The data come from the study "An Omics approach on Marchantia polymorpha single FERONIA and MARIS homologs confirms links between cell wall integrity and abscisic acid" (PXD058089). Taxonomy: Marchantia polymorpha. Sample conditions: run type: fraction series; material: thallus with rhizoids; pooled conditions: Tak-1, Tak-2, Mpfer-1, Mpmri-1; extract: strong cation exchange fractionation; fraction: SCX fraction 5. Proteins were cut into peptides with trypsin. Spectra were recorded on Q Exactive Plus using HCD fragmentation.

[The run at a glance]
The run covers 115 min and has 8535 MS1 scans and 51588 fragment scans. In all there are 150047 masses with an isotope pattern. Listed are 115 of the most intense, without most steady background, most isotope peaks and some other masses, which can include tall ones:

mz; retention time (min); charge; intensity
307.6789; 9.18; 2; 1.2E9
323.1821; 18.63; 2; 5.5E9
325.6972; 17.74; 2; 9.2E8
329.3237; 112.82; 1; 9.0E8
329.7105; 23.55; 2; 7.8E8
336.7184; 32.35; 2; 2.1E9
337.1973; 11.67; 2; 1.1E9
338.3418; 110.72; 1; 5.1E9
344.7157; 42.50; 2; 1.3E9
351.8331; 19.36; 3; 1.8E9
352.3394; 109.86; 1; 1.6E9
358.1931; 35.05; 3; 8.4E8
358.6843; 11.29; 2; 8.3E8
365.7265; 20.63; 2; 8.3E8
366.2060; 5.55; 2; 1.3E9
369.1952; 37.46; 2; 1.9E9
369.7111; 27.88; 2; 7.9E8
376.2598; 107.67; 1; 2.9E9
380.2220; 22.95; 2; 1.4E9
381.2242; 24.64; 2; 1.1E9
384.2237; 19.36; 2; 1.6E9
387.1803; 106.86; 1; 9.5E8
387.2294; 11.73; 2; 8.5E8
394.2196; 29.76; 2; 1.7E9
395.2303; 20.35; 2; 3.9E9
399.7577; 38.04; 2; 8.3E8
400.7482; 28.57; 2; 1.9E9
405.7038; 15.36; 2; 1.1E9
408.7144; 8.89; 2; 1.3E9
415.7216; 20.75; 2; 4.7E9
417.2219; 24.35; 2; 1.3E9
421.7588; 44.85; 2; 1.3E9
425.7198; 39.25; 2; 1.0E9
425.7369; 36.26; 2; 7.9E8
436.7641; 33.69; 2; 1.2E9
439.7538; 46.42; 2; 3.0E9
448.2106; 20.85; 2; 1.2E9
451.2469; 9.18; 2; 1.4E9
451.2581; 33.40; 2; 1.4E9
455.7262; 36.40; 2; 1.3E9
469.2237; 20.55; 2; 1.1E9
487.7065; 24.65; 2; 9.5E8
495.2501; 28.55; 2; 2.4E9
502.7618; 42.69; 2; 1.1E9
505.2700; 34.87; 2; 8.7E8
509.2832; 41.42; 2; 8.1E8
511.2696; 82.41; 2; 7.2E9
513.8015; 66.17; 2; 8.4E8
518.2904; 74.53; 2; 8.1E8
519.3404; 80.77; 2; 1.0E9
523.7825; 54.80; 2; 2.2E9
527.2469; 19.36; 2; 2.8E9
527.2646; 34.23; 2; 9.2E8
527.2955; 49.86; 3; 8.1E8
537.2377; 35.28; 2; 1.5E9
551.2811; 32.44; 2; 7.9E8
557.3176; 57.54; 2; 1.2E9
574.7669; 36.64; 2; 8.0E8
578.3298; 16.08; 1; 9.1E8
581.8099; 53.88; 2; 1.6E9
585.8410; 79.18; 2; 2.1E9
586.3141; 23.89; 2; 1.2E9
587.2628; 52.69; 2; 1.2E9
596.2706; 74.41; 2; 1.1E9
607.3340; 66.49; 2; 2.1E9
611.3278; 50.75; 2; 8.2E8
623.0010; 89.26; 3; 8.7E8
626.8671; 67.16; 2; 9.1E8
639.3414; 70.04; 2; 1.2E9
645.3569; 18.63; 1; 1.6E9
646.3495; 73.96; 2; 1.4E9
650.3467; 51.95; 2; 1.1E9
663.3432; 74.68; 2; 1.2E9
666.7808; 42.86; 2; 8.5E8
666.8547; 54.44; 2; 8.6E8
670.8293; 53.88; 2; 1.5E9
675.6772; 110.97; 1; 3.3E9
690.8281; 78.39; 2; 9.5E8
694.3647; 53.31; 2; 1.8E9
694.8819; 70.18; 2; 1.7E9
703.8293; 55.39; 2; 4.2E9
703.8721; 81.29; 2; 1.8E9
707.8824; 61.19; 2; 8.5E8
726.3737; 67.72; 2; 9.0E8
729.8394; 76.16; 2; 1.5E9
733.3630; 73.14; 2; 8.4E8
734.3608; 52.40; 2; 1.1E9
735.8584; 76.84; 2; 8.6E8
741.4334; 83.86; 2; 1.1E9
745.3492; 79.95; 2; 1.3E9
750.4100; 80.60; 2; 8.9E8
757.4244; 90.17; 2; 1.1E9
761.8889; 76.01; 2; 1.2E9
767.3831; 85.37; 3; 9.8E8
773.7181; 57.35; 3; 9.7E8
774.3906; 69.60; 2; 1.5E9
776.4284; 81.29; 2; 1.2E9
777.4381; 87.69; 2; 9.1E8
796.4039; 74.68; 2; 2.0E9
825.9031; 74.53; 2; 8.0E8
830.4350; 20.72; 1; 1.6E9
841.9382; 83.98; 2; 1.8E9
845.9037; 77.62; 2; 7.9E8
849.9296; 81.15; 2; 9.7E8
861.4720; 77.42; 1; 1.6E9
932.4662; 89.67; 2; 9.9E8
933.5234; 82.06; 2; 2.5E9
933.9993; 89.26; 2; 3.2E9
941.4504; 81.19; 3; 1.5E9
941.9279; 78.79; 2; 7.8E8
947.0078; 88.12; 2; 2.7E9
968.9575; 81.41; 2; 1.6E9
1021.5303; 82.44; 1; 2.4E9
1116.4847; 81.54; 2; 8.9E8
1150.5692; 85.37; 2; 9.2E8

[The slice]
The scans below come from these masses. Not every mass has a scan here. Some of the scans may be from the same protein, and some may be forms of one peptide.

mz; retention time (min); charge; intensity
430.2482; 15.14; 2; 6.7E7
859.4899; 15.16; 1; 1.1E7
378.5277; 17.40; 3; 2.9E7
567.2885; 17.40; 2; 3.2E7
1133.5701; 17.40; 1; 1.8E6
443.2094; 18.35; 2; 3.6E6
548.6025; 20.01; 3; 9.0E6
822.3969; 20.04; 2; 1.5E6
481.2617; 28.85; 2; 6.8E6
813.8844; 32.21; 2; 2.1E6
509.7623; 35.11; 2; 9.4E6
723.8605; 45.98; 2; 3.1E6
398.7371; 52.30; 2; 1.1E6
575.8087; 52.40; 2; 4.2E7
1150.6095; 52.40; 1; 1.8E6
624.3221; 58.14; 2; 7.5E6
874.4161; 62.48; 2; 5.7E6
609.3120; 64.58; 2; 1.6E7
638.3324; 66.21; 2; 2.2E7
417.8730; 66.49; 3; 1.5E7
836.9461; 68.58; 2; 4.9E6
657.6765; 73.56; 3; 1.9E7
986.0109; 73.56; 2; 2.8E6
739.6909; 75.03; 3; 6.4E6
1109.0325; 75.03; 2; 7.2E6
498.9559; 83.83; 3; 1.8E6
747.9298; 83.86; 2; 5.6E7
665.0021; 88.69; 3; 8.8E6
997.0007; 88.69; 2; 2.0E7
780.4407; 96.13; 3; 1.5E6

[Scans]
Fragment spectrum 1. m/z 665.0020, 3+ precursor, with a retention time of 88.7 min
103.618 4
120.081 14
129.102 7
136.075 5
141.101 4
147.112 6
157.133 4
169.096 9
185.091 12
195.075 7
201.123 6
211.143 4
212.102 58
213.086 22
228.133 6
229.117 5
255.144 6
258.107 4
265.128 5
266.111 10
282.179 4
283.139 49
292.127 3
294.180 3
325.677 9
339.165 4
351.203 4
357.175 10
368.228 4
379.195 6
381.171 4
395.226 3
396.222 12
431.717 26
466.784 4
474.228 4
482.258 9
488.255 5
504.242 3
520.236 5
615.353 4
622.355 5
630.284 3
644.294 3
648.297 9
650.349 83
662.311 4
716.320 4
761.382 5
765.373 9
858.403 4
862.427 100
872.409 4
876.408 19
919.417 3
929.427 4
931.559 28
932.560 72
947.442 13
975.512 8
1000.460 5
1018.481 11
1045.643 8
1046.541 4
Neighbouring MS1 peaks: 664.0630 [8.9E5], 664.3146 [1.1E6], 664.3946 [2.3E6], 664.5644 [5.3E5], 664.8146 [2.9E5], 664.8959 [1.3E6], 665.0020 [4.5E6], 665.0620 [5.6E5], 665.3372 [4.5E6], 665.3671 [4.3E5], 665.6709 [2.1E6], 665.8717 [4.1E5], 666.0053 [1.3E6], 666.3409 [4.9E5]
Annotation: 120.08 = Imm-F; 129.10 = y(1)-H2O; 141.10 = PA-CO internal; 147.11 = y(1); 169.10 = PA internal; 185.09 = PD-CO internal; 201.12 = VE-CO internal; 211.14 = LP internal; 213.09 = PD internal; 228.13 = b(3); 229.12 = VE internal; 258.11 = DAA internal; 282.18 = ALP internal; 292.13 = SGF internal; 294.18 = y(2); 325.68 = y(6)++; 339.17 = b(4)-H2O; 357.18 = b(4); 395.23 = y(3); 431.72 = y(8)++; 482.26 = y(4); 488.26 = y(9)++; 504.24 = PASTF internal; 630.28 = b(7)-H2O; 648.30 = b(7); 650.35 = y(6); 761.38 = b(8); 765.37 = y(7); 858.40 = b(9)-H2O; 862.43 = y(8); 876.41 = b(9); 929.43 = b(10)-H2O; 947.44 = b(10); 975.51 = y(9); 1000.46 = b(11)-H2O; 1018.48 = b(11); 1046.54 = y(10)
Possible peptides:
1. AGVESGFIDAALPDPASTFK (0.99)
From: Delta(3)-Delta(2)-enoyl-CoA isomerase (Mp_6g16330, A0AAF6BSN4)

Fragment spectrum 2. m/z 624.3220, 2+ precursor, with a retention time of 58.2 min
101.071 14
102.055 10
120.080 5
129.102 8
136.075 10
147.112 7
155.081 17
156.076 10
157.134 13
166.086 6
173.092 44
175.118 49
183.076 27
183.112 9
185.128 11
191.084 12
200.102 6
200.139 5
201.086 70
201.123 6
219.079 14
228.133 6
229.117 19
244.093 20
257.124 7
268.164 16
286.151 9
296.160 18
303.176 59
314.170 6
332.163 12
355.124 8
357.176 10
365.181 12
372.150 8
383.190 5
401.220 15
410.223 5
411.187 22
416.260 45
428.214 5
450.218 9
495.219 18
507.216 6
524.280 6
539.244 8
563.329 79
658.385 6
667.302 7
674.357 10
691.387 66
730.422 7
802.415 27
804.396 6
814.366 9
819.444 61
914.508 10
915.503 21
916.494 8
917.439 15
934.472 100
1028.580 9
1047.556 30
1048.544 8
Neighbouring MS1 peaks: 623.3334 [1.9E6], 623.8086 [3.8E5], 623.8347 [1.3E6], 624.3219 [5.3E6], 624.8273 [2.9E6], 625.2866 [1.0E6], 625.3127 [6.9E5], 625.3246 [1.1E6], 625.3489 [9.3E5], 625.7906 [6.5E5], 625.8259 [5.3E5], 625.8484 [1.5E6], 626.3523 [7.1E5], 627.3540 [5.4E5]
Annotation: 101.07 = Imm-Q; 102.06 = a(1); 120.08 = Imm-F; 157.13 = AL-CO internal; 173.09 = a(2); 175.12 = y(1); 183.08 = b(2)-H2O; 185.13 = AL internal; 201.09 = b(2); 201.12 = LD-CO internal; 229.12 = LD internal; 244.09 = DQ internal; 257.12 = QQ internal; 286.15 = y(2)-NH3; 296.16 = b(3)-H2O; 303.18 = y(2); 314.17 = b(3); 357.18 = LDQ internal; 372.15 = DQQ internal; 410.22 = y(6)++; 411.19 = b(4)-H2O; 416.26 = y(3); 428.21 = ALDQ internal; 524.28 = y(8)++; 539.24 = b(5)-H2O; 563.33 = y(4); 667.30 = b(6)-H2O; 674.36 = y(5)-NH3; 691.39 = y(5); 802.42 = y(6)-NH3; 814.37 = b(7)-H2O; 819.44 = y(6); 917.44 = y(7)-NH3; 934.47 = y(7); 1047.56 = y(8)
Possible peptides:
1. EALDQQFIQR (0.99)
From: Zinc-ribbon domain-containing protein (Mp_1g20340, A0AAF6AS88)

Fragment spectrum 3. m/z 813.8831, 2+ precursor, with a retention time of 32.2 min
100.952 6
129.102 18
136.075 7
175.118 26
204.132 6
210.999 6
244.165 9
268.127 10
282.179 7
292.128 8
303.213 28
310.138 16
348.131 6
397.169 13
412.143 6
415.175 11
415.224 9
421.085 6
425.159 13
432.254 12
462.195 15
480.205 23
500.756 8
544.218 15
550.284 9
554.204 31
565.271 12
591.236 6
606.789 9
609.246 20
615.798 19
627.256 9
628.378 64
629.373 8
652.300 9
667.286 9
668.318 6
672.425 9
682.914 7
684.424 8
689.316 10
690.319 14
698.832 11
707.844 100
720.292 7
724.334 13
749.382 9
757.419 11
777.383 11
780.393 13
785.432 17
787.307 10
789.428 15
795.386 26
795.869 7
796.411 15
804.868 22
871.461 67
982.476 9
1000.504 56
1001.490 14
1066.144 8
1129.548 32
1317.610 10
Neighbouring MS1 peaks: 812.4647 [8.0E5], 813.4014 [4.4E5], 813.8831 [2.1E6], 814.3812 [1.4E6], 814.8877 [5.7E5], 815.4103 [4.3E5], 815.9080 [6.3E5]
Annotation: 175.12 = y(1); 292.13 = b(3)-H2O; 303.21 = y(2); 310.14 = b(3); 397.17 = b(4); 415.22 = y(3)-NH3; 432.25 = y(3); 480.21 = b(5)-H2O; 500.76 = y(9)++; 565.27 = y(10)++; 606.79 = y(11)-H2O++; 609.25 = b(6)-H2O; 615.80 = y(11)++; 627.26 = b(6); 628.38 = y(5); 698.83 = y(13)-H2O++; 707.84 = y(13)++; 757.42 = y(6); 804.87 = prec-H2O++; 871.46 = y(8); 982.48 = y(9)-H2O; 1000.50 = y(9); 1129.55 = y(10); 1317.61 = y(12)
Possible peptides:
1. [-17.0265]-QTPSTEEGGEPVEKR (0.99)
From: N-acetyltransferase domain-containing protein (Mp_5g22230, A0AAF6BL21)

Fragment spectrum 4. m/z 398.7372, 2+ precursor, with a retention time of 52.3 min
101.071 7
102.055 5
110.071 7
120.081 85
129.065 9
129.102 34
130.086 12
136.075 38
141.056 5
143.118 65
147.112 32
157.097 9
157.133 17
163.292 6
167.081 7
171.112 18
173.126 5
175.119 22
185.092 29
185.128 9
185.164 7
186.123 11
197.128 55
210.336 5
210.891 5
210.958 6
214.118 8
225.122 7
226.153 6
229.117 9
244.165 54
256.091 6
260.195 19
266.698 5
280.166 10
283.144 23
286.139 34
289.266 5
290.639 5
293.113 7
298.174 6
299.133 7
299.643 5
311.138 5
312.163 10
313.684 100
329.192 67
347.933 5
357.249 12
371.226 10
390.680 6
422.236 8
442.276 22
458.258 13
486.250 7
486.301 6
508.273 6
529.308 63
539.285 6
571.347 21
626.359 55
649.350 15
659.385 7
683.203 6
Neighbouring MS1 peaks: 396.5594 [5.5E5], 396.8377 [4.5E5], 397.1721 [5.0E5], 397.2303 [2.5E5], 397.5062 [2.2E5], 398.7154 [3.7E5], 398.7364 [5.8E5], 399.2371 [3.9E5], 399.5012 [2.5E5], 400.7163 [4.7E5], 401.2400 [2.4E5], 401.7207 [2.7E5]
Annotation: 143.12 = a(2); 171.11 = b(2); 175.12 = y(1); 280.17 = LPS-H2O internal; 298.17 = LPS internal; 312.16 = y(3)-NH3; 313.68 = y(6)++; 329.19 = y(3); 442.28 = y(4); 529.31 = y(5); 626.36 = y(6)
Possible peptides:
1. GLPSIPGR (0.98)
From: Zinc-ribbon domain-containing protein (Mp_1g20340, A0AAF6AS88)

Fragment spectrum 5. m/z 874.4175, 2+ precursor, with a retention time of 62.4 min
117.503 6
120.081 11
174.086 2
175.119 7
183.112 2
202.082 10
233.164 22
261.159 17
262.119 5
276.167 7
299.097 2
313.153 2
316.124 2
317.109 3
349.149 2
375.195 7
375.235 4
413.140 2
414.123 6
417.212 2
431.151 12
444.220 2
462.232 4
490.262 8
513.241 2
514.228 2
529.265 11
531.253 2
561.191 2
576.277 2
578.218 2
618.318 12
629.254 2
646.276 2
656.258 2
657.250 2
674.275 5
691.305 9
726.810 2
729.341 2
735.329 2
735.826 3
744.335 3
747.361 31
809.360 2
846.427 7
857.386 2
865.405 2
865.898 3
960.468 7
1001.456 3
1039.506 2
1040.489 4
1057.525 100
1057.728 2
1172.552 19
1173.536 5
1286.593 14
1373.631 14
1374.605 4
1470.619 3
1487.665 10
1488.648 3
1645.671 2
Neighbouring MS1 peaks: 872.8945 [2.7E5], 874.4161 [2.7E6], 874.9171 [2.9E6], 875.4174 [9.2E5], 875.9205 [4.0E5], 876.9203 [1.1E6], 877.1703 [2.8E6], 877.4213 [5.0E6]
Annotation: 120.08 = Imm-F; 174.09 = NS-CO internal; 175.12 = y(1); 202.08 = NS internal; 233.16 = a(2); 261.16 = b(2); 262.12 = FN internal; 276.17 = y(2); 299.10 = SND-H2O internal; 316.12 = NSN internal; 317.11 = SND internal; 349.15 = FNS internal; 375.24 = y(3); 431.15 = NSND internal; 444.22 = b(4)-H2O; 462.23 = b(4); 490.26 = y(4); 529.27 = y(9)++; 576.28 = b(5); 618.32 = y(5); 674.28 = b(6)-NH3; 691.31 = b(6); 729.34 = y(6)-H2O; 735.33 = y(13)-H2O++; 735.83 = y(13)-NH3++; 744.34 = y(13)++; 747.36 = y(6); 809.36 = y(14)-NH3++; 846.43 = y(7); 865.41 = prec-H2O++; 865.90 = prec-NH3++; 960.47 = y(8); 1001.46 = b(9); 1039.51 = y(9)-H2O; 1040.49 = y(9)-NH3; 1057.53 = y(9); 1172.55 = y(10); 1286.59 = y(11); 1373.63 = y(12); 1487.67 = y(13)
Possible peptides:
1. LFNSNDPNVEQDVTR (0.99)
From: RING-type E3 ubiquitin transferase (AXG93_115s1570, A0A176W8I2)

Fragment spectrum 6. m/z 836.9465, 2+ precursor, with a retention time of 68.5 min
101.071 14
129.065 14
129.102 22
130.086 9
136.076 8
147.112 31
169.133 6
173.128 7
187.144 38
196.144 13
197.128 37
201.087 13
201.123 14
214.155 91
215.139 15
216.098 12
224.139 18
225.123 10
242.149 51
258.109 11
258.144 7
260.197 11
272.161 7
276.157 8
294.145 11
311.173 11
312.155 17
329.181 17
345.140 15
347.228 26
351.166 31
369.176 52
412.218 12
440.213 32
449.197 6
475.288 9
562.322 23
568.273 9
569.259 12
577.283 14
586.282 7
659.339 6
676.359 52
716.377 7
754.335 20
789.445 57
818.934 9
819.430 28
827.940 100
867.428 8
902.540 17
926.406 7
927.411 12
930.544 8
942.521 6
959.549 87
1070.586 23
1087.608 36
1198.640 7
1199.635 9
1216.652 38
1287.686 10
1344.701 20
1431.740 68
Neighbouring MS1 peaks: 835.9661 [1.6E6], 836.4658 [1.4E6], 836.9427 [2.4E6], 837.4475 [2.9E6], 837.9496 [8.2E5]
Annotation: 101.07 = a(1); 129.07 = GA internal; 129.10 = y(1)-H2O; 130.09 = y(1)-NH3; 147.11 = y(1); 173.13 = LS-CO internal; 201.09 = AE internal; 201.12 = LS internal; 214.16 = a(2); 216.10 = SQ internal; 224.14 = b(2)-H2O; 225.12 = b(2)-NH3; 242.15 = b(2); 258.11 = EQ internal; 258.14 = LSG internal; 260.20 = y(2); 311.17 = b(3)-H2O; 312.16 = b(3)-NH3; 329.18 = b(3); 345.14 = SGAE internal; 347.23 = y(3); 369.18 = b(4)-NH3; 440.21 = b(5)-NH3; 475.29 = y(4); 562.32 = y(5); 568.27 = b(6)-H2O; 569.26 = b(6)-NH3; 586.28 = b(6); 659.34 = y(6)-NH3; 676.36 = y(6); 716.38 = y(14)++; 754.34 = b(8)-NH3; 789.45 = y(7); 827.94 = prec-H2O++; 942.52 = y(9)-NH3; 959.55 = y(9); 1070.59 = y(10)-NH3; 1087.61 = y(10); 1198.64 = y(11)-H2O; 1199.64 = y(11)-NH3; 1216.65 = y(11); 1287.69 = y(12); 1344.70 = y(13); 1431.74 = y(14)
Possible peptides:
1. QLSGAEQGLLNSQSLK (0.99)
From: Zinc-ribbon domain-containing protein (Mp_1g20340, A0AAF6AS88)

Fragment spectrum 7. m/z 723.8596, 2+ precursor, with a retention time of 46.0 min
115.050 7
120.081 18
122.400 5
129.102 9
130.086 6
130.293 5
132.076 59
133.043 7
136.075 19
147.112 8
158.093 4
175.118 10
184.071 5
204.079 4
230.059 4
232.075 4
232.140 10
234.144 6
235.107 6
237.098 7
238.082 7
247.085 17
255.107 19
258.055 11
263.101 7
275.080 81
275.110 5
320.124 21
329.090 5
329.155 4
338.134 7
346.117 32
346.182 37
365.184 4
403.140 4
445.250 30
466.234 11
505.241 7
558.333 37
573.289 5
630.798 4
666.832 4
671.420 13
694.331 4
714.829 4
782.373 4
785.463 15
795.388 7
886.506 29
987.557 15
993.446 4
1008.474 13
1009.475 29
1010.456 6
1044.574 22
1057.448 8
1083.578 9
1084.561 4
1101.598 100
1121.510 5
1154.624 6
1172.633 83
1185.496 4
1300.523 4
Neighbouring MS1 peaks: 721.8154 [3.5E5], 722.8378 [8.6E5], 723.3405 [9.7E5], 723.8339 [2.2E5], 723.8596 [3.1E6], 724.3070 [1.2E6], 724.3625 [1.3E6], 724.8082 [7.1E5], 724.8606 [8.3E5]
Annotation: 115.05 = GG internal; 133.04 = Imm-C(cam); 158.09 = y(1)-NH3; 175.12 = y(1); 204.08 = C[+57.0215]A-CO internal; 232.08 = C[+57.0215]A internal; 232.14 = y(2); 247.09 = a(2); 258.06 = b(2)-NH3; 275.08 = b(2); 329.09 = b(3)-NH3; 329.16 = y(3)-NH3; 346.12 = b(3); 346.18 = y(3); 403.14 = b(4); 445.25 = y(4); 558.33 = y(5); 666.83 = y(13)++; 671.42 = y(6); 785.46 = y(7); 886.51 = y(8); 987.56 = y(9); 1044.57 = y(10); 1083.58 = y(11)-H2O; 1084.56 = y(11)-NH3; 1101.60 = y(11); 1154.62 = y(12)-H2O; 1172.63 = y(12)
Possible peptides:
1. NC[+57.0215]AGGTTNILVNGR (0.99)
From: Zinc-ribbon domain-containing protein (Mp_1g20340, A0AAF6AS88)

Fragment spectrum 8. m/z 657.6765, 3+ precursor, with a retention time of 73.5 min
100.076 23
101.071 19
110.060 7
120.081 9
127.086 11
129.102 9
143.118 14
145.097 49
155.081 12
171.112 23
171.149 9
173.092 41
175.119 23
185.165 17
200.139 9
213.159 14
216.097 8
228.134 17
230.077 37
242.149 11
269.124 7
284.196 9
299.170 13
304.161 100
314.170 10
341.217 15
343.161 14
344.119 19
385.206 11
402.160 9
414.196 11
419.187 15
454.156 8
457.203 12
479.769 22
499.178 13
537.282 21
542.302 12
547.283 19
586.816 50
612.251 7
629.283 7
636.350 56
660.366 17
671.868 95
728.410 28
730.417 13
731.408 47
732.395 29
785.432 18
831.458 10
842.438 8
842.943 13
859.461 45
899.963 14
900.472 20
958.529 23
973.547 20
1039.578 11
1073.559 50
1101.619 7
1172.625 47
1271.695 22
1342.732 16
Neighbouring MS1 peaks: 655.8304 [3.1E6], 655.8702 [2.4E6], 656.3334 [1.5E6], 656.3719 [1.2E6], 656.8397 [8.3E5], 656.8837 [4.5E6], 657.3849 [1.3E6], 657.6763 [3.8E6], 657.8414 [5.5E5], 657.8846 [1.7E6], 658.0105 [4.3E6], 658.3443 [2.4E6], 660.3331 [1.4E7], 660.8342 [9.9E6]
Annotation: 101.07 = Imm-Q; 143.12 = AV-CO internal; 145.10 = a(2); 155.08 = b(2)-H2O; 171.11 = AV internal; 173.09 = b(2); 175.12 = y(1); 200.14 = NL-CO internal; 216.10 = TN internal; 228.13 = NL internal; 230.08 = ND internal; 269.12 = b(3)-H2O; 284.20 = LAV internal; 299.17 = NLA internal; 304.16 = y(2); 314.17 = VVD internal; 343.16 = DNL internal; 344.12 = NDN internal; 385.21 = AVVD internal; 402.16 = b(4); 414.20 = DNLA internal; 419.19 = y(3); 457.20 = NDNL internal; 479.77 = y(8)++; 499.18 = b(5)-NH3; 537.28 = y(9)++; 547.28 = y(4); 586.82 = y(10)++; 629.28 = b(6); 636.35 = y(11)++; 660.37 = y(5); 671.87 = y(12)++; 728.41 = y(13)++; 731.41 = y(6); 785.43 = y(14)++; 842.44 = y(7)-NH3; 842.94 = y(15)++; 859.46 = y(7); 899.96 = y(16)++; 900.47 = y(16)++ isotope; 958.53 = y(8); 1073.56 = y(9); 1172.63 = y(10); 1271.70 = y(11); 1342.73 = y(12)
Possible peptides:
1. ATNDNLAVVDVQALKDER (0.99)
From: Peroxisomal membrane protein 11C (AXG93_411s1280, A0A176VH76)

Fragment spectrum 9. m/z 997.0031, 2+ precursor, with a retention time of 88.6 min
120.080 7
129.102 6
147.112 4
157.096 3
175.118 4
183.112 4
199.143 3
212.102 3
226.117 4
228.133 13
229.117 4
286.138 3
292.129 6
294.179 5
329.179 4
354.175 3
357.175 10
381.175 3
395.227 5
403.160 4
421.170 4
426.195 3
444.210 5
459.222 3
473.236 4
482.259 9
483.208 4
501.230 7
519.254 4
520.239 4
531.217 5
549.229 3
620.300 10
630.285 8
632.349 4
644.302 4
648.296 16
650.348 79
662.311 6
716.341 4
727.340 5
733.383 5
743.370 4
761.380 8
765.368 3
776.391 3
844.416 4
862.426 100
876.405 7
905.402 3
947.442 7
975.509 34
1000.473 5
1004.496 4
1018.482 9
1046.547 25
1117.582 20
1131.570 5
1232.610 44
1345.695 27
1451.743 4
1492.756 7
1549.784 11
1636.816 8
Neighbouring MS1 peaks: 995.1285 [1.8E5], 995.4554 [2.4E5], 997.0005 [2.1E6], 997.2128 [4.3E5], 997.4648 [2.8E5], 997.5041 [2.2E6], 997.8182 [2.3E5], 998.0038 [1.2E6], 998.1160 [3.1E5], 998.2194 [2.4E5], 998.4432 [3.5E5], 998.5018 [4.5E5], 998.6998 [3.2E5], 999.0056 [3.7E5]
Same neutral mass as scan 1, in a different charge state and at about the same time. Recurring here: that scan's y(2), y(3), y(4), y(6), y(7), y(8), y(9) and y(10).
Annotation: 120.08 = Imm-F; 129.10 = y(1)-H2O; 147.11 = y(1); 157.10 = GV internal; 228.13 = b(3); 229.12 = VE internal; 286.14 = GVE internal; 292.13 = SGF internal; 294.18 = y(2); 329.18 = a(4); 357.18 = b(4); 381.18 = PDPA internal; 395.23 = y(3); 421.17 = ESGF internal; 426.20 = b(5)-H2O; 444.21 = b(5); 473.24 = a(6); 482.26 = y(4); 501.23 = b(6); 620.30 = a(7); 630.29 = b(7)-H2O; 648.30 = b(7); 650.35 = y(6); 733.38 = a(8); 743.37 = b(8)-H2O; 761.38 = b(8); 765.37 = y(7); 844.42 = y(8)-H2O; 862.43 = y(8); 876.41 = b(9); 947.44 = b(10); 975.51 = y(9); 1000.47 = b(11)-H2O; 1018.48 = b(11); 1046.55 = y(10); 1117.58 = y(11); 1131.57 = b(12); 1232.61 = y(12); 1345.70 = y(13); 1492.76 = y(14); 1549.78 = y(15); 1636.82 = y(16)
Possible peptides:
1. AGVESGFIDAALPDPASTFK (0.99)
From: Delta(3)-Delta(2)-enoyl-CoA isomerase (Mp_6g16330, A0AAF6BSN4)

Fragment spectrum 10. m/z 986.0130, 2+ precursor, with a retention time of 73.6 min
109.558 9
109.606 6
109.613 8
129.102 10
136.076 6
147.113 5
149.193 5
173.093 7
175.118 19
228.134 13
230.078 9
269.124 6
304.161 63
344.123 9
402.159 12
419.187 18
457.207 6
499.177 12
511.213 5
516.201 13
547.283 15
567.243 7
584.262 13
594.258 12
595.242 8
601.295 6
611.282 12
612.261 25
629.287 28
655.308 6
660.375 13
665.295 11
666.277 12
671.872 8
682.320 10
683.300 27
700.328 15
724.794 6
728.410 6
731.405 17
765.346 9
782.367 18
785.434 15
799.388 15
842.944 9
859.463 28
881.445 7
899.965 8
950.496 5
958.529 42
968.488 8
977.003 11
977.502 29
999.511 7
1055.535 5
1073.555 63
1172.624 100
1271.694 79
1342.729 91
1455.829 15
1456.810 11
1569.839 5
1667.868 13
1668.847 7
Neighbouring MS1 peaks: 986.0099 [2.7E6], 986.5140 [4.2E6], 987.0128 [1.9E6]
The same neutral mass as scan 8, at another charge and at about the same time. The peaks in common include scan 8's y(10), y(11), y(12), y(12)++, y(13)++, y(14)++, y(15)++ and y(16)++.
Annotation: 173.09 = b(2); 175.12 = y(1); 228.13 = NL internal; 230.08 = ND internal; 269.12 = b(3)-H2O; 304.16 = y(2); 402.16 = b(4); 419.19 = y(3); 499.18 = b(5)-NH3; 516.20 = b(5); 547.28 = y(4); 601.30 = a(6); 611.28 = b(6)-H2O; 612.26 = b(6)-NH3; 629.29 = b(6); 660.38 = y(5); 671.87 = y(12)++; 682.32 = b(7)-H2O; 683.30 = b(7)-NH3; 700.33 = b(7); 728.41 = y(13)++; 731.41 = y(6); 782.37 = b(8)-NH3; 785.43 = y(14)++; 799.39 = b(8); 842.94 = y(15)++; 859.46 = y(7); 881.45 = b(9)-NH3; 899.97 = y(16)++; 950.50 = y(17)++; 958.53 = y(8); 977.00 = prec-H2O++; 977.50 = prec-NH3++; 1055.54 = y(9)-H2O; 1073.56 = y(9); 1172.62 = y(10); 1271.69 = y(11); 1342.73 = y(12); 1455.83 = y(13); 1569.84 = y(14); 1667.87 = b(16)
Possible peptides:
1. ATNDNLAVVDVQALKDER (0.99)
From: Peroxisomal membrane protein 11C (AXG93_411s1280, A0A176VH76)

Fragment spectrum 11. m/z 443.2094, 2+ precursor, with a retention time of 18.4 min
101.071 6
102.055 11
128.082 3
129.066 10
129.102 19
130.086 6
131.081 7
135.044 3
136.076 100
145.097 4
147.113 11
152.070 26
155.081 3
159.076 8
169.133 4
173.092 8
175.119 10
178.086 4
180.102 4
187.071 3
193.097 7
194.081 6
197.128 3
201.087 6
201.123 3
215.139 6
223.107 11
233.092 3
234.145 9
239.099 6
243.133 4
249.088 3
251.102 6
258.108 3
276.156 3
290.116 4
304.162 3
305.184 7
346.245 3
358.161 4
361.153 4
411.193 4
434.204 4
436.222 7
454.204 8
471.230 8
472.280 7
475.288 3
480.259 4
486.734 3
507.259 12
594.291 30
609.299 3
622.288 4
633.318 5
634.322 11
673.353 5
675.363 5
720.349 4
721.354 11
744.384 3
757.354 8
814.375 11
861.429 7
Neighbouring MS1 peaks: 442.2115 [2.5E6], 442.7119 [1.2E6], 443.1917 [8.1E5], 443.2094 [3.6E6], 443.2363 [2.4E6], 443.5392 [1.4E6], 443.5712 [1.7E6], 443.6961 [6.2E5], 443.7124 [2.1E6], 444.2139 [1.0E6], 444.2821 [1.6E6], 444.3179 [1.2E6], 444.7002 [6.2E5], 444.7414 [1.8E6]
Annotation: 101.07 = a(2); 129.07 = b(2); 129.10 = y(1)-H2O; 130.09 = y(1)-NH3; 131.08 = SA-CO internal; 136.08 = Imm-Y; 147.11 = y(1); 159.08 = SA internal; 223.11 = YS-CO internal; 233.09 = YS-H2O internal; 234.15 = y(2); 251.10 = YS internal; 290.12 = SAM internal; 305.18 = y(3); 361.15 = b(4)-H2O; 434.20 = prec-H2O++; 436.22 = y(4); 507.26 = y(5); 594.29 = y(6); 757.35 = y(7); 814.38 = y(8)
Possible peptides:
1. AGYSAMASK (0.99)
From: Zinc-ribbon domain-containing protein (Mp_1g20340, A0AAF6AS88)

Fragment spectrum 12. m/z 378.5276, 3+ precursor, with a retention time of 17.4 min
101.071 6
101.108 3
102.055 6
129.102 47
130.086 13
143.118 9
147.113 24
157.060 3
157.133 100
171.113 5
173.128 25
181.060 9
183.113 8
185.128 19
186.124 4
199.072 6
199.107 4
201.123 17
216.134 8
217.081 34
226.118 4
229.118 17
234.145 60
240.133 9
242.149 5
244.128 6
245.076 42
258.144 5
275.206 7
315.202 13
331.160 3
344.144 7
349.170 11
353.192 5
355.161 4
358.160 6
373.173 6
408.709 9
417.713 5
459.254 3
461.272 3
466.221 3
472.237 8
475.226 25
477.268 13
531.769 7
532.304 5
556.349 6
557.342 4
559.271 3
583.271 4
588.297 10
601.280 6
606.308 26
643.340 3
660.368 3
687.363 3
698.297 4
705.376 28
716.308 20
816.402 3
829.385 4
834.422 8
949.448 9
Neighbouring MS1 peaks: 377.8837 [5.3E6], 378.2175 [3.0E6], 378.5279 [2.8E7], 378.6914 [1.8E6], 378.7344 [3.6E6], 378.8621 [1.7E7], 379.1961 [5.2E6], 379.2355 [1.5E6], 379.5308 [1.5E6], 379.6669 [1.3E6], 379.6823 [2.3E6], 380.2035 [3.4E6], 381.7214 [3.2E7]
Annotation: 101.11 = Imm-K; 102.06 = Imm-E; 129.10 = y(1)-H2O; 130.09 = y(1)-NH3; 147.11 = y(1); 157.13 = a(2); 185.13 = b(2); 201.12 = LD-CO internal; 216.13 = y(2)-H2O; 217.08 = DE-CO internal; 229.12 = LD internal; 234.15 = y(2); 240.13 = EK-H2O internal; 244.13 = KD internal; 245.08 = DE internal; 258.14 = EK internal; 331.16 = y(3)-H2O; 344.14 = DEV internal; 349.17 = y(3); 353.19 = y(6)++; 355.16 = EKD-H2O internal; 358.16 = LDE internal; 373.17 = EKD internal; 408.71 = y(7)-H2O++; 417.71 = y(7)++; 459.25 = y(4)-H2O; 466.22 = y(8)-H2O++; 472.24 = VEKD internal; 475.23 = y(8)++; 477.27 = y(4); 531.77 = y(9)++; 588.30 = y(5)-H2O; 606.31 = y(5); 687.36 = y(6)-H2O; 705.38 = y(6); 816.40 = y(7)-H2O; 834.42 = y(7); 949.45 = y(8)
Possible peptides:
1. ALDEVEKDSK (0.99)
From: Delta(3)-Delta(2)-enoyl-CoA isomerase (Mp_6g16330, A0AAF6BSN4)

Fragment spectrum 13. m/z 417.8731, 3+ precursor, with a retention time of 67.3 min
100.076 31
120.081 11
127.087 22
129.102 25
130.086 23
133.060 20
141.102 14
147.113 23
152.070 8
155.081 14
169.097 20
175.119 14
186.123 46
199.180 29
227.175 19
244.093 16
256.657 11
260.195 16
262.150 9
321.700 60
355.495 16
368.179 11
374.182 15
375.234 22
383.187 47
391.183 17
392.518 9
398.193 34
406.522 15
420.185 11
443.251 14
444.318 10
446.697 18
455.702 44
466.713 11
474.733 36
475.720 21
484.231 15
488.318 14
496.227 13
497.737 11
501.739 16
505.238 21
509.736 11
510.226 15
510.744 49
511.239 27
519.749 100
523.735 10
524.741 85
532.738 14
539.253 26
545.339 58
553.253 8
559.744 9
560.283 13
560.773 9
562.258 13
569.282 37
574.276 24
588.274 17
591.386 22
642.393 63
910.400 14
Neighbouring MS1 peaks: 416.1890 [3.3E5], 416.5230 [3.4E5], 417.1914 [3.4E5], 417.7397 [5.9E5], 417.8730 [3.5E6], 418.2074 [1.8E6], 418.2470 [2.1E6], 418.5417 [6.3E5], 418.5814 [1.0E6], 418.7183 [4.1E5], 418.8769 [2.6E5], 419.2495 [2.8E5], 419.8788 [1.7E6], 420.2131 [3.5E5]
Annotation: no assignments
Possible peptides: unknown
Part of the spectrum fits: LIESPAPGIISR (3+, m/z 418.25): 175.12 = y(1); 227.18 = b(2); 262.15 = y(2); 375.23 = y(3); 443.25 = b(4); 488.32 = y(4); 545.34 = y(5); 642.39 = y(6)

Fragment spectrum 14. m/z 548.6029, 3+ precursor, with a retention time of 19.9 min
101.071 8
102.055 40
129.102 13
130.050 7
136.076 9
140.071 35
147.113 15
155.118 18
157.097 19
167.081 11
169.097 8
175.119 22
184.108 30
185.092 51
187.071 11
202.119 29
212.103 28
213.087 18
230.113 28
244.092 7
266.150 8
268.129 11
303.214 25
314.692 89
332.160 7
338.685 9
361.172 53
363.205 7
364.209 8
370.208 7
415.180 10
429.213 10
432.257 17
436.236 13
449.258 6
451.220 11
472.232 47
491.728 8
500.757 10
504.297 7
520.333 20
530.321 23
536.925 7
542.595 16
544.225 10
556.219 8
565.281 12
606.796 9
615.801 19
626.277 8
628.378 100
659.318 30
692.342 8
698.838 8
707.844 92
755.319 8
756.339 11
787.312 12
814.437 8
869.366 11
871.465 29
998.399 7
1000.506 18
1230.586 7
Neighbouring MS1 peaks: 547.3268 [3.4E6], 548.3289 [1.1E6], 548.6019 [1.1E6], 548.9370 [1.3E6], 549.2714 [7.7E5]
Against scan 3, the neutral mass is about 17.04 Da heavier. Shared peaks include that scan's y(3), y(5), y(8), y(9), y(9)++, y(10)++, y(11)++ and y(13)++.
Annotation: 101.07 = a(1); 102.06 = Imm-E; 157.10 = PS-CO internal; 167.08 = PS-H2O internal; 175.12 = y(1); 185.09 = PS internal; 187.07 = EG internal; 202.12 = a(2); 212.10 = b(2)-H2O; 213.09 = b(2)-NH3; 230.11 = b(2); 244.09 = EGG internal; 303.21 = y(2); 314.69 = y(5)++; 370.21 = y(6)-H2O++; 415.18 = PSTE internal; 432.26 = y(3); 436.24 = y(8)++; 472.23 = y(13)+++; 500.76 = y(9)++; 542.60 = prec-H2O+++; 544.23 = PSTEE internal; 565.28 = y(10)++; 606.80 = y(11)-H2O++; 615.80 = y(11)++; 626.28 = b(6)-H2O; 628.38 = y(5); 659.32 = y(12)++; 698.84 = y(13)-H2O++; 707.84 = y(13)++; 755.32 = b(7)-H2O; 814.44 = y(7); 869.37 = b(9)-H2O; 871.47 = y(8); 998.40 = b(10)-H2O; 1000.51 = y(9); 1230.59 = y(11)
Possible peptides:
1. QTPSTEEGGEPVEKR (0.99)
From: N-acetyltransferase domain-containing protein (Mp_5g22230, A0AAF6BL21)

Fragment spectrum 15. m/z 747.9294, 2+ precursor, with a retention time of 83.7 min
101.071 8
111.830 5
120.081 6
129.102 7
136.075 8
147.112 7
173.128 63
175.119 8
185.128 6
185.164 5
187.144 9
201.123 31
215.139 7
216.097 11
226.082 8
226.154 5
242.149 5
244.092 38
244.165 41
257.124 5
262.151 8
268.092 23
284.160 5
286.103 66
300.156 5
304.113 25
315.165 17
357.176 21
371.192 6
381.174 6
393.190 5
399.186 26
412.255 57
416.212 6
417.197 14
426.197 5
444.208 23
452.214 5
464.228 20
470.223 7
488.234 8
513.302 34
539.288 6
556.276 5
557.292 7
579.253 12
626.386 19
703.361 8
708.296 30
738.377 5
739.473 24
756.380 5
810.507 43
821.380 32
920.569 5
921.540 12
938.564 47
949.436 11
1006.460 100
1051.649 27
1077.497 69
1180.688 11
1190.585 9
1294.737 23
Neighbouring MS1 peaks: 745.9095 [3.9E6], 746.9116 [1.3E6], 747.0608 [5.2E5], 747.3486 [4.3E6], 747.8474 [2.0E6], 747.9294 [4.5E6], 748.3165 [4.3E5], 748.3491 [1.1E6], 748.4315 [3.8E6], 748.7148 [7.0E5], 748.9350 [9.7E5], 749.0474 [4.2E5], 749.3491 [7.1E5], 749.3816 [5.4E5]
Annotation: 101.07 = Imm-Q; 129.10 = y(1)-H2O; 147.11 = y(1); 173.13 = a(2); 185.13 = AL internal; 187.14 = LT-CO internal; 201.12 = b(2); 215.14 = LT internal; 216.10 = NE-CO internal; 226.08 = NE-H2O internal; 226.15 = y(2)-H2O; 242.15 = LQ internal; 244.09 = NE internal; 244.17 = y(2); 315.17 = b(3); 357.18 = NEL internal; 371.19 = ELQ internal; 412.26 = y(4); 416.21 = a(4); 426.20 = b(4)-H2O; 444.21 = b(4); 513.30 = y(5); 557.29 = b(5); 626.39 = y(6); 738.38 = b(7)-H2O; 739.47 = y(7); 756.38 = b(7); 810.51 = y(8); 921.54 = y(9)-NH3; 938.56 = y(9); 1051.65 = y(10); 1180.69 = y(11); 1294.74 = y(12)
Possible peptides:
1. TVNELQALLTPAPK (0.99)
From: Peroxisomal membrane protein 11C (AXG93_411s1280, A0A176VH76)

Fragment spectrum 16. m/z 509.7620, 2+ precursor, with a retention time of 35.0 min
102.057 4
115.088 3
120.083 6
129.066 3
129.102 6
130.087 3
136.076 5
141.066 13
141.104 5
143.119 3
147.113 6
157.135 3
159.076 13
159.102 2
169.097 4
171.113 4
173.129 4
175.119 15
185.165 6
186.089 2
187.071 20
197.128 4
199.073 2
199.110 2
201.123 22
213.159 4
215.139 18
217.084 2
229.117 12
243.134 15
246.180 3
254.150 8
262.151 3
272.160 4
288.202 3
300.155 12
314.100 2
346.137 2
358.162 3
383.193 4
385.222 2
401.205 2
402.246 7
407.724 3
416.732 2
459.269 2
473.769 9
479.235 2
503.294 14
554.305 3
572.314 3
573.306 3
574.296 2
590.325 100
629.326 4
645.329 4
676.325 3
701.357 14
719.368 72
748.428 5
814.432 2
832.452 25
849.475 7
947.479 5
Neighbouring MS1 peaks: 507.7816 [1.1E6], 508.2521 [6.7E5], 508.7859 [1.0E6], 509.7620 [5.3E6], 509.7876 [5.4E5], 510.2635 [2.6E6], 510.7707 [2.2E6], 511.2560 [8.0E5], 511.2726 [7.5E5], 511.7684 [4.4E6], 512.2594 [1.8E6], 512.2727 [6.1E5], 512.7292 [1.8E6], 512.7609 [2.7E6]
Annotation: 159.08 = a(2); 175.12 = y(1); 187.07 = b(2); 201.12 = DL-CO internal; 215.14 = LE-CO internal; 229.12 = DL internal; 243.13 = LE internal; 272.16 = a(3); 288.20 = y(2); 300.16 = b(3); 358.16 = DLE internal; 385.22 = y(3)-NH3; 402.25 = y(3); 407.72 = y(7)-H2O++; 416.73 = y(7)++; 503.29 = y(4); 572.31 = y(5)-H2O; 590.33 = y(5); 701.36 = y(6)-H2O; 719.37 = y(6); 832.45 = y(7); 947.48 = y(8)
Possible peptides:
1. ADLESTNLR (0.99)
From: Zinc-ribbon domain-containing protein (Mp_1g20340, A0AAF6AS88)

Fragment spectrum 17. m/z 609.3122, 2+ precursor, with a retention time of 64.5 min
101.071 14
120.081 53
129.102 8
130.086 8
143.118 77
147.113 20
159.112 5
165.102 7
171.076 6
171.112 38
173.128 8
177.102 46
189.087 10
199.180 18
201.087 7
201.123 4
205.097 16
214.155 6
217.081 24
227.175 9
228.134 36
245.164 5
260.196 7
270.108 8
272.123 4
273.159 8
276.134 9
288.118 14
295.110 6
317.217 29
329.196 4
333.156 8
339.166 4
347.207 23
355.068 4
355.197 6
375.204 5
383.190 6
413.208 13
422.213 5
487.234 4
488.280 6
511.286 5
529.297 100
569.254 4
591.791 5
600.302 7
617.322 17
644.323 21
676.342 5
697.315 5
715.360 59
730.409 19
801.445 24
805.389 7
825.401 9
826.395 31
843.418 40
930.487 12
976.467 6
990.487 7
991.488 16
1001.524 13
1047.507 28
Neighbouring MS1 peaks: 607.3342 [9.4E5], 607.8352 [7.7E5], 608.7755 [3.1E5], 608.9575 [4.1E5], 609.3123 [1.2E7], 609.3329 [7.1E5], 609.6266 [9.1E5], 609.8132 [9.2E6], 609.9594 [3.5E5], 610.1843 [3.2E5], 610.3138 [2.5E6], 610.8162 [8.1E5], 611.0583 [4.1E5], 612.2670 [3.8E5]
Annotation: 101.07 = Imm-Q; 120.08 = Imm-F; 129.10 = y(1)-H2O; 130.09 = y(1)-NH3; 143.12 = a(2); 147.11 = y(1); 171.11 = b(2); 177.10 = GF-CO internal; 205.10 = GF internal; 228.13 = b(3); 260.20 = y(2); 270.11 = PDG internal; 276.13 = FQ internal; 317.22 = y(3); 333.16 = GFQ internal; 347.21 = a(4); 375.20 = b(4); 383.19 = PDGI internal; 413.21 = y(8)-H2O++; 422.21 = y(8)++; 487.23 = y(9)-NH3++; 511.29 = y(5)-H2O; 529.30 = y(5); 600.30 = prec-H2O++; 644.32 = y(6); 715.36 = y(7); 825.40 = y(8)-H2O; 826.40 = y(8)-NH3; 843.42 = y(8); 990.49 = y(9); 1047.51 = y(10)
Possible peptides:
1. GLGFQADPDGIK (0.99)
From: a variant or close relative of N-acetyltransferase domain-containing protein (Mp_5g22230, A0AAF6BL21)

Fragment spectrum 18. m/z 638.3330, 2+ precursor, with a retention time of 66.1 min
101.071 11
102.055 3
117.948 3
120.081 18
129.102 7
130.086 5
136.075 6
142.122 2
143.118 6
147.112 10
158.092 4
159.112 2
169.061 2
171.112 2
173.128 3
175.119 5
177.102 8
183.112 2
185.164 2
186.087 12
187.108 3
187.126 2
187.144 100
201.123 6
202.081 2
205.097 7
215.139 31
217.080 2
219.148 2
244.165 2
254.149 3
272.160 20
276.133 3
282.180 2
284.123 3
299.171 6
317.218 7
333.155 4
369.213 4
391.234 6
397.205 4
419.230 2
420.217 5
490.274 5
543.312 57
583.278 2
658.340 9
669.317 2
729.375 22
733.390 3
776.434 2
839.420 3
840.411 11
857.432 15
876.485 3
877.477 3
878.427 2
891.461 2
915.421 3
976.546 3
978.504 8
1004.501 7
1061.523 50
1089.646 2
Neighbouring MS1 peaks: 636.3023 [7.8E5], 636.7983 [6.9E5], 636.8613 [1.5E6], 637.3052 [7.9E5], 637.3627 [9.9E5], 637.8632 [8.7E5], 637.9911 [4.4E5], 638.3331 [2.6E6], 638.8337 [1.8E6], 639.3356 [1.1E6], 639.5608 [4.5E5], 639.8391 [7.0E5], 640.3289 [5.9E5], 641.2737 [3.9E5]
Annotation: 101.07 = Imm-Q; 102.06 = Imm-E; 120.08 = Imm-F; 129.10 = y(1)-H2O; 130.09 = y(1)-NH3; 143.12 = LG-CO internal; 147.11 = y(1); 171.11 = LG internal; 177.10 = GF-CO internal; 187.14 = a(2); 205.10 = GF internal; 215.14 = b(2); 244.17 = a(3); 254.15 = b(3)-H2O; 272.16 = b(3); 276.13 = FQ internal; 284.12 = ADP internal; 317.22 = y(3); 333.16 = GFQ internal; 391.23 = a(4); 397.21 = PEGI internal; 419.23 = b(4); 420.22 = y(8)-H2O++; 543.31 = y(5); 658.34 = y(6); 729.38 = y(7); 839.42 = y(8)-H2O; 840.41 = y(8)-NH3; 857.43 = y(8); 1004.50 = y(9); 1061.52 = y(10)
Possible peptides:
1. TLGFQADPEGIK (0.99)
From: N-acetyltransferase domain-containing protein (Mp_5g22230, A0AAF6BL21)

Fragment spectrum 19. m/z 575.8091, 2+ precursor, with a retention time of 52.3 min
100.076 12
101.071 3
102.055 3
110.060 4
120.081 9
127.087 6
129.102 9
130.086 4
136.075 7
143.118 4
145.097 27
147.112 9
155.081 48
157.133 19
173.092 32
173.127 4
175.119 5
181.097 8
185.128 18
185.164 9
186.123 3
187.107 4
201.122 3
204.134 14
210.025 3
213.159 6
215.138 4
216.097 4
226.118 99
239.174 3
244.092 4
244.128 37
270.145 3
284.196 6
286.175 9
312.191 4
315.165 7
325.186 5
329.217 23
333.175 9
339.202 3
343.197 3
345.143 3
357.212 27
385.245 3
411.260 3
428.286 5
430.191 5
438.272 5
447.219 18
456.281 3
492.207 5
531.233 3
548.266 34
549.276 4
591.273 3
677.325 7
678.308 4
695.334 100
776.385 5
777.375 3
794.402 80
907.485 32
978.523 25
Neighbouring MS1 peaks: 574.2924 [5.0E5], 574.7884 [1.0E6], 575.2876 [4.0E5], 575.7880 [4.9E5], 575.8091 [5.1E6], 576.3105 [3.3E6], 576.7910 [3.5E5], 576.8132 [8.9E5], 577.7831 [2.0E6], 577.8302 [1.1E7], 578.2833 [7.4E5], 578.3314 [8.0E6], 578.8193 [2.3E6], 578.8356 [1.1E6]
Annotation: 102.06 = Imm-E; 120.08 = Imm-F; 129.10 = y(1)-H2O; 130.09 = y(1)-NH3; 145.10 = a(2); 147.11 = y(1); 155.08 = b(2)-H2O; 157.13 = AL-CO internal; 173.09 = b(2); 185.13 = AL internal; 185.16 = LV-CO internal; 186.12 = y(2)-H2O; 187.11 = y(2)-NH3; 204.13 = y(2); 213.16 = LV internal; 216.10 = TN internal; 226.12 = b(3)-H2O; 244.09 = NE internal; 244.13 = b(3); 284.20 = ALV internal; 286.18 = TAL internal; 315.17 = y(3)-H2O; 329.22 = a(4); 333.18 = y(3); 339.20 = b(4)-H2O; 357.21 = b(4); 385.25 = TALV internal; 428.29 = a(5); 430.19 = y(4)-NH3; 438.27 = b(5)-H2O; 447.22 = y(4); 456.28 = b(5); 492.21 = FTNE internal; 548.27 = y(5); 677.33 = y(6)-H2O; 678.31 = y(6)-NH3; 695.33 = y(6); 776.39 = y(7)-H2O; 777.38 = y(7)-NH3; 794.40 = y(7); 907.49 = y(8); 978.52 = y(9)
Possible peptides:
1. ATALVFTNEGK (0.99)
From: Delta(3)-Delta(2)-enoyl-CoA isomerase (Mp_6g16330, A0AAF6BSN4)

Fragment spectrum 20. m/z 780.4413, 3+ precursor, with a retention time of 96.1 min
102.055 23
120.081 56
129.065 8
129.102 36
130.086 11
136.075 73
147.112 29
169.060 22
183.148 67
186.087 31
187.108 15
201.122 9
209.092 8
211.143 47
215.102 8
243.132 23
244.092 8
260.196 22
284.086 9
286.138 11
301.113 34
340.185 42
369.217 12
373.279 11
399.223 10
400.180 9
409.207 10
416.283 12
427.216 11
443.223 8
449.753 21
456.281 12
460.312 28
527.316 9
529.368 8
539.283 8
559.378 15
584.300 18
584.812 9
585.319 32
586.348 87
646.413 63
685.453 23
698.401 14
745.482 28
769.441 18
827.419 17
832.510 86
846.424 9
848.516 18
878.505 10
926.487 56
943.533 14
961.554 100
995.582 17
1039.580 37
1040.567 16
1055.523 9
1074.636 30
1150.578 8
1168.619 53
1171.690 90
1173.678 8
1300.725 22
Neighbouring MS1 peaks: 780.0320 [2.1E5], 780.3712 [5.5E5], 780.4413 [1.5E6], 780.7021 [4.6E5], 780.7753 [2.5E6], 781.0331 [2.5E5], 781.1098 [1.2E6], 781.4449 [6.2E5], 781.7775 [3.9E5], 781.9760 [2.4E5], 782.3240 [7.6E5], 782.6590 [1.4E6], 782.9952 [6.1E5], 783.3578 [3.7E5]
Annotation: 102.06 = Imm-E; 129.10 = y(1)-H2O; 130.09 = y(1)-NH3; 147.11 = y(1); 169.06 = b(2)-NH3; 183.15 = PL-CO internal; 186.09 = b(2); 187.11 = SV internal; 201.12 = SI internal; 211.14 = PL internal; 215.10 = DV internal; 243.13 = IE internal; 244.09 = QD internal; 260.20 = y(2); 284.09 = b(3)-NH3; 286.14 = DVA internal; 301.11 = b(3); 340.19 = IEP internal; 373.28 = y(3); 399.22 = DVAL internal; 400.18 = b(4); 427.22 = PLES internal; 456.28 = LKDV internal; 460.31 = y(4); 559.38 = y(5); 584.30 = b(6); 584.81 = b(11)++; 586.35 = y(11)++; 646.41 = y(6); 698.40 = y(13)-H2O++; 745.48 = y(7); 827.42 = b(8); 832.51 = y(8); 878.51 = y(16)++; 926.49 = b(9); 943.53 = y(9)-H2O; 961.55 = y(9); 1039.58 = b(10); 1040.57 = b(20)++; 1074.64 = y(10); 1168.62 = b(11); 1171.69 = y(11); 1300.73 = y(12)
Possible peptides:
1. GQDVALKDVIEPLESVSVSIIK (0.99)
From: PsbP C-terminal domain-containing protein (AXG93_698s1060, A0A176VFK9)

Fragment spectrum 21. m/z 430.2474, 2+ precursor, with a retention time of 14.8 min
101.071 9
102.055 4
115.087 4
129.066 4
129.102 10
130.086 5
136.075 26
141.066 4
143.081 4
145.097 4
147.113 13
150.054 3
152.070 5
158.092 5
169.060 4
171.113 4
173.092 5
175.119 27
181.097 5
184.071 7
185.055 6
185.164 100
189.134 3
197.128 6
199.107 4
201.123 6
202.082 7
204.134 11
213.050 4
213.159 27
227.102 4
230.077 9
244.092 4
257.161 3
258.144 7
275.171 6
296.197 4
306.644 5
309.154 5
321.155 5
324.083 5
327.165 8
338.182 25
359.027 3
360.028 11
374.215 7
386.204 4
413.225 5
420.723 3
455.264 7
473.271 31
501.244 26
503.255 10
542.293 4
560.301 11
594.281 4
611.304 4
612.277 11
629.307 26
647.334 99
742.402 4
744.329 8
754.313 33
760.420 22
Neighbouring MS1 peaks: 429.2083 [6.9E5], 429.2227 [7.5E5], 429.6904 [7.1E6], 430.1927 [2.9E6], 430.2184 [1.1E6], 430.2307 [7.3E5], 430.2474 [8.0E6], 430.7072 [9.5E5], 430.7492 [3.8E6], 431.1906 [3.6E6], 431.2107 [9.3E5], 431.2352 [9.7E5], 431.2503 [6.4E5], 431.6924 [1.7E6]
Annotation: 101.07 = Imm-Q; 129.10 = y(1)-H2O; 130.09 = y(1)-NH3; 147.11 = y(1); 171.11 = PT-CO internal; 181.10 = PT-H2O internal; 185.16 = a(2); 199.11 = PT internal; 201.12 = LS internal; 213.16 = b(2); 257.16 = y(2)-H2O; 258.14 = y(2)-NH3; 275.17 = y(2); 309.15 = PTQ-H2O internal; 327.17 = PTQ internal; 455.26 = y(4)-H2O; 473.27 = y(4); 542.29 = y(5)-H2O; 560.30 = y(5); 647.33 = y(6); 742.40 = y(7)-H2O; 760.42 = y(7)
Possible peptides:
1. VLSSPTQK (0.99)
From: PsbP C-terminal domain-containing protein (AXG93_698s1060, A0A176VFK9)

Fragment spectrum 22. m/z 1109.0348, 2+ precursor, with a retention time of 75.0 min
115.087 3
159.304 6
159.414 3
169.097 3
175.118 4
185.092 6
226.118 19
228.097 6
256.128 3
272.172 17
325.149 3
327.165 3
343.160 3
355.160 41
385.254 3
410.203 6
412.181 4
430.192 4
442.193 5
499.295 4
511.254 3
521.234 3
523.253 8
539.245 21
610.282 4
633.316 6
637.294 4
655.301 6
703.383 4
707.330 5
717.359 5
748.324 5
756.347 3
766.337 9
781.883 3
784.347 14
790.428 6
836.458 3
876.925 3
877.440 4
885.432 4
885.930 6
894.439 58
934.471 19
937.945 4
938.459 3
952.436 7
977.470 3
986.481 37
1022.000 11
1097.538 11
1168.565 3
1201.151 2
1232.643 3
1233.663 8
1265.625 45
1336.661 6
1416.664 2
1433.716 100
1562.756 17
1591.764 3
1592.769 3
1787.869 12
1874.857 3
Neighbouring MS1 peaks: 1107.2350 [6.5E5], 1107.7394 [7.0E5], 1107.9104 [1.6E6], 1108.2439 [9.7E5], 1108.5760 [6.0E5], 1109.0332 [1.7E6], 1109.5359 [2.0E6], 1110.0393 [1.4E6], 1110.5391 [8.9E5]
Annotation: 169.10 = AP internal; 175.12 = y(1); 185.09 = PS internal; 226.12 = PQ internal; 228.10 = b(3)-H2O; 256.13 = SAP internal; 272.17 = y(2); 325.15 = b(4)-H2O; 343.16 = b(4); 355.16 = PQE internal; 385.25 = y(3); 410.20 = PSPQ internal; 412.18 = b(5)-H2O; 430.19 = b(5); 442.19 = SPQE internal; 499.30 = y(4); 523.25 = PQEPA internal; 539.25 = PSPQE internal; 633.32 = y(12)++; 637.29 = b(7)-H2O; 655.30 = b(7); 703.38 = y(6); 717.36 = y(14)++; 756.35 = a(8); 766.34 = b(8)-H2O; 781.88 = y(15)++; 784.35 = b(8); 790.43 = y(7); 877.44 = y(8); 885.43 = y(17)-H2O++; 885.93 = y(17)-NH3++; 894.44 = y(17)++; 934.47 = y(9); 937.95 = y(18)++; 952.44 = b(10); 977.47 = y(19)-H2O++; 986.48 = y(19)++; 1022.00 = y(20)++; 1097.54 = y(10); 1168.57 = y(11); 1265.63 = y(12); 1336.66 = y(13); 1433.72 = y(14); 1562.76 = y(15); 1787.87 = y(17)
Possible peptides:
1. SSAPSPQEPAPAYGSSGFNLPR (0.99)
From: Zinc-ribbon domain-containing protein (Mp_1g20340, A0AAF6AS88)

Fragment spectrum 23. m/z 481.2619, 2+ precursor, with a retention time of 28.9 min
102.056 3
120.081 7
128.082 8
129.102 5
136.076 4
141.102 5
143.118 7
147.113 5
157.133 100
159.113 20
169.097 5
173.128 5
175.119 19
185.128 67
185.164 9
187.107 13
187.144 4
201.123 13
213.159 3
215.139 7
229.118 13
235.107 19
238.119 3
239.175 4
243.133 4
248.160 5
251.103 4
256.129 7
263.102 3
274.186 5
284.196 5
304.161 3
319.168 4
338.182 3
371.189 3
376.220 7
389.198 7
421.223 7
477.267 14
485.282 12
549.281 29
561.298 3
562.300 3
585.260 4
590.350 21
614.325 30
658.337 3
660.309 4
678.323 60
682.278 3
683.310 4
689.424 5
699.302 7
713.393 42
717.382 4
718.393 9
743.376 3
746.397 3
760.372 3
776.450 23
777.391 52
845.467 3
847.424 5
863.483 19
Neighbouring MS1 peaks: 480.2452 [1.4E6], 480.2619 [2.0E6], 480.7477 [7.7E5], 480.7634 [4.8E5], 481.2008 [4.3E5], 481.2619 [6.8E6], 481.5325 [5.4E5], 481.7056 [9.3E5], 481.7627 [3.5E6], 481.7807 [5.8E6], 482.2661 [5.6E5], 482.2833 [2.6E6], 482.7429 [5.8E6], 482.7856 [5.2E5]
Annotation: 102.06 = Imm-E; 157.13 = a(2); 175.12 = y(1); 185.13 = b(2); 185.16 = LV-CO internal; 201.12 = VE-CO internal; 213.16 = LV internal; 229.12 = VE internal; 274.19 = y(2); 284.20 = b(3); 389.20 = y(6)++; 421.22 = y(3); 485.28 = y(4)-CH4SO; 549.28 = y(4); 614.33 = y(5)-CH4SO; 660.31 = y(5)-H2O; 678.32 = y(5); 713.39 = y(6)-CH4SO; 760.37 = y(6)-NH3; 777.39 = y(6)
Possible peptides:
1. ALVEQM[+15.9949]VR (0.99)
From: N-acetyltransferase domain-containing protein (Mp_5g22230, A0AAF6BL21)
Likely co-fragmented peptide: VSSVITGATK (2+, m/z 481.78): 147.11 = y(1); 187.11 = b(2); 248.16 = y(2); 376.22 = y(4); 477.27 = y(5); 590.35 = y(6); 776.45 = y(8); 863.48 = y(9)

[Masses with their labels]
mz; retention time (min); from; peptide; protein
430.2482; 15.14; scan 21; VLSSPTQK; PsbP C-terminal domain-containing protein (A0A176VFK9)
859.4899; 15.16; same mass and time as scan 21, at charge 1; VLSSPTQK; PsbP C-terminal domain-containing protein (A0A176VFK9)
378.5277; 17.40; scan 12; ALDEVEKDSK; Delta(3)-Delta(2)-enoyl-CoA isomerase (A0AAF6BSN4)
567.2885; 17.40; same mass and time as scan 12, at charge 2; ALDEVEKDSK; Delta(3)-Delta(2)-enoyl-CoA isomerase (A0AAF6BSN4)
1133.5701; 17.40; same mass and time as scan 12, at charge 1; ALDEVEKDSK; Delta(3)-Delta(2)-enoyl-CoA isomerase (A0AAF6BSN4)
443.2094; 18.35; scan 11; AGYSAMASK; Zinc-ribbon domain-containing protein (A0AAF6AS88)
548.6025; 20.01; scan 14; QTPSTEEGGEPVEKR; N-acetyltransferase domain-containing protein (A0AAF6BL21)
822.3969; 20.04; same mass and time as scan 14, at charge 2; QTPSTEEGGEPVEKR; N-acetyltransferase domain-containing protein (A0AAF6BL21)
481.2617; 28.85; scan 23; ALVEQM[+15.9949]VR; N-acetyltransferase domain-containing protein (A0AAF6BL21)
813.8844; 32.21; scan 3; [-17.0265]-QTPSTEEGGEPVEKR; N-acetyltransferase domain-containing protein (A0AAF6BL21)
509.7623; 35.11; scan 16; ADLESTNLR; Zinc-ribbon domain-containing protein (A0AAF6AS88)
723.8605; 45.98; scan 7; NC[+57.0215]AGGTTNILVNGR; Zinc-ribbon domain-containing protein (A0AAF6AS88)
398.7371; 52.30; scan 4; GLPSIPGR; Zinc-ribbon domain-containing protein (A0AAF6AS88)
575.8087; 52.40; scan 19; ATALVFTNEGK; Delta(3)-Delta(2)-enoyl-CoA isomerase (A0AAF6BSN4)
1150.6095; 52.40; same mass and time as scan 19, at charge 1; ATALVFTNEGK; Delta(3)-Delta(2)-enoyl-CoA isomerase (A0AAF6BSN4)
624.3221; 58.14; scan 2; EALDQQFIQR; Zinc-ribbon domain-containing protein (A0AAF6AS88)
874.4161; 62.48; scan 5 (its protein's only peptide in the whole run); LFNSNDPNVEQDVTR; RING-type E3 ubiquitin transferase (A0A176W8I2) (rests on one peptide)
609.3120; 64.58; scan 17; GLGFQADPDGIK; a variant or close relative of N-acetyltransferase domain-containing protein (A0AAF6BL21)
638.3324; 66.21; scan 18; TLGFQADPEGIK; N-acetyltransferase domain-containing protein (A0AAF6BL21)
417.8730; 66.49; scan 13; unlabelled; -
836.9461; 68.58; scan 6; QLSGAEQGLLNSQSLK; Zinc-ribbon domain-containing protein (A0AAF6AS88)
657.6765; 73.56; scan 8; ATNDNLAVVDVQALKDER; Peroxisomal membrane protein 11C (A0A176VH76)
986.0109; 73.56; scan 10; ATNDNLAVVDVQALKDER; Peroxisomal membrane protein 11C (A0A176VH76)
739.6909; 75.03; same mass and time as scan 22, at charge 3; SSAPSPQEPAPAYGSSGFNLPR; Zinc-ribbon domain-containing protein (A0AAF6AS88)
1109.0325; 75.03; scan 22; SSAPSPQEPAPAYGSSGFNLPR; Zinc-ribbon domain-containing protein (A0AAF6AS88)
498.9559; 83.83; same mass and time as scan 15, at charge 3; TVNELQALLTPAPK; Peroxisomal membrane protein 11C (A0A176VH76)
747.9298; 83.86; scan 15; TVNELQALLTPAPK; Peroxisomal membrane protein 11C (A0A176VH76)
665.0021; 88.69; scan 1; AGVESGFIDAALPDPASTFK; Delta(3)-Delta(2)-enoyl-CoA isomerase (A0AAF6BSN4)
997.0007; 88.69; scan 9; AGVESGFIDAALPDPASTFK; Delta(3)-Delta(2)-enoyl-CoA isomerase (A0AAF6BSN4)
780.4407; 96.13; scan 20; GQDVALKDVIEPLESVSVSIIK; PsbP C-terminal domain-containing protein (A0A176VFK9)

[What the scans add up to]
- Scans 1, 9, 12 and 19: 3 peptides of Delta(3)-Delta(2)-enoyl-CoA isomerase (Mp_6g16330, A0AAF6BSN4). These scans cover residues 38-58 and 170-189 of its 240 residues.
- Scans 2, 4, 6, 7, 11, 16 and 22: 7 peptides of Zinc-ribbon domain-containing protein (Mp_1g20340, A0AAF6AS88). These scans cover residues 63-71, 171-179, 223-244, 331-346, 442-451, 1126-1139 and 1153-1160 of its 1201 residues.
- Scans 3, 14, 17, 18 and 23: 4 peptides of N-acetyltransferase domain-containing protein (Mp_5g22230, A0AAF6BL21) or of its close relatives.
- Scans 8, 10 and 15: 2 peptides of Peroxisomal membrane protein 11C (AXG93_411s1280, A0A176VH76). These scans cover residues 66-79 and 163-180 of its 268 residues.
- Scans 20 and 21: 2 peptides of PsbP C-terminal domain-containing protein (AXG93_698s1060, A0A176VFK9). These scans cover residues 116-137 and 160-167 of its 239 residues.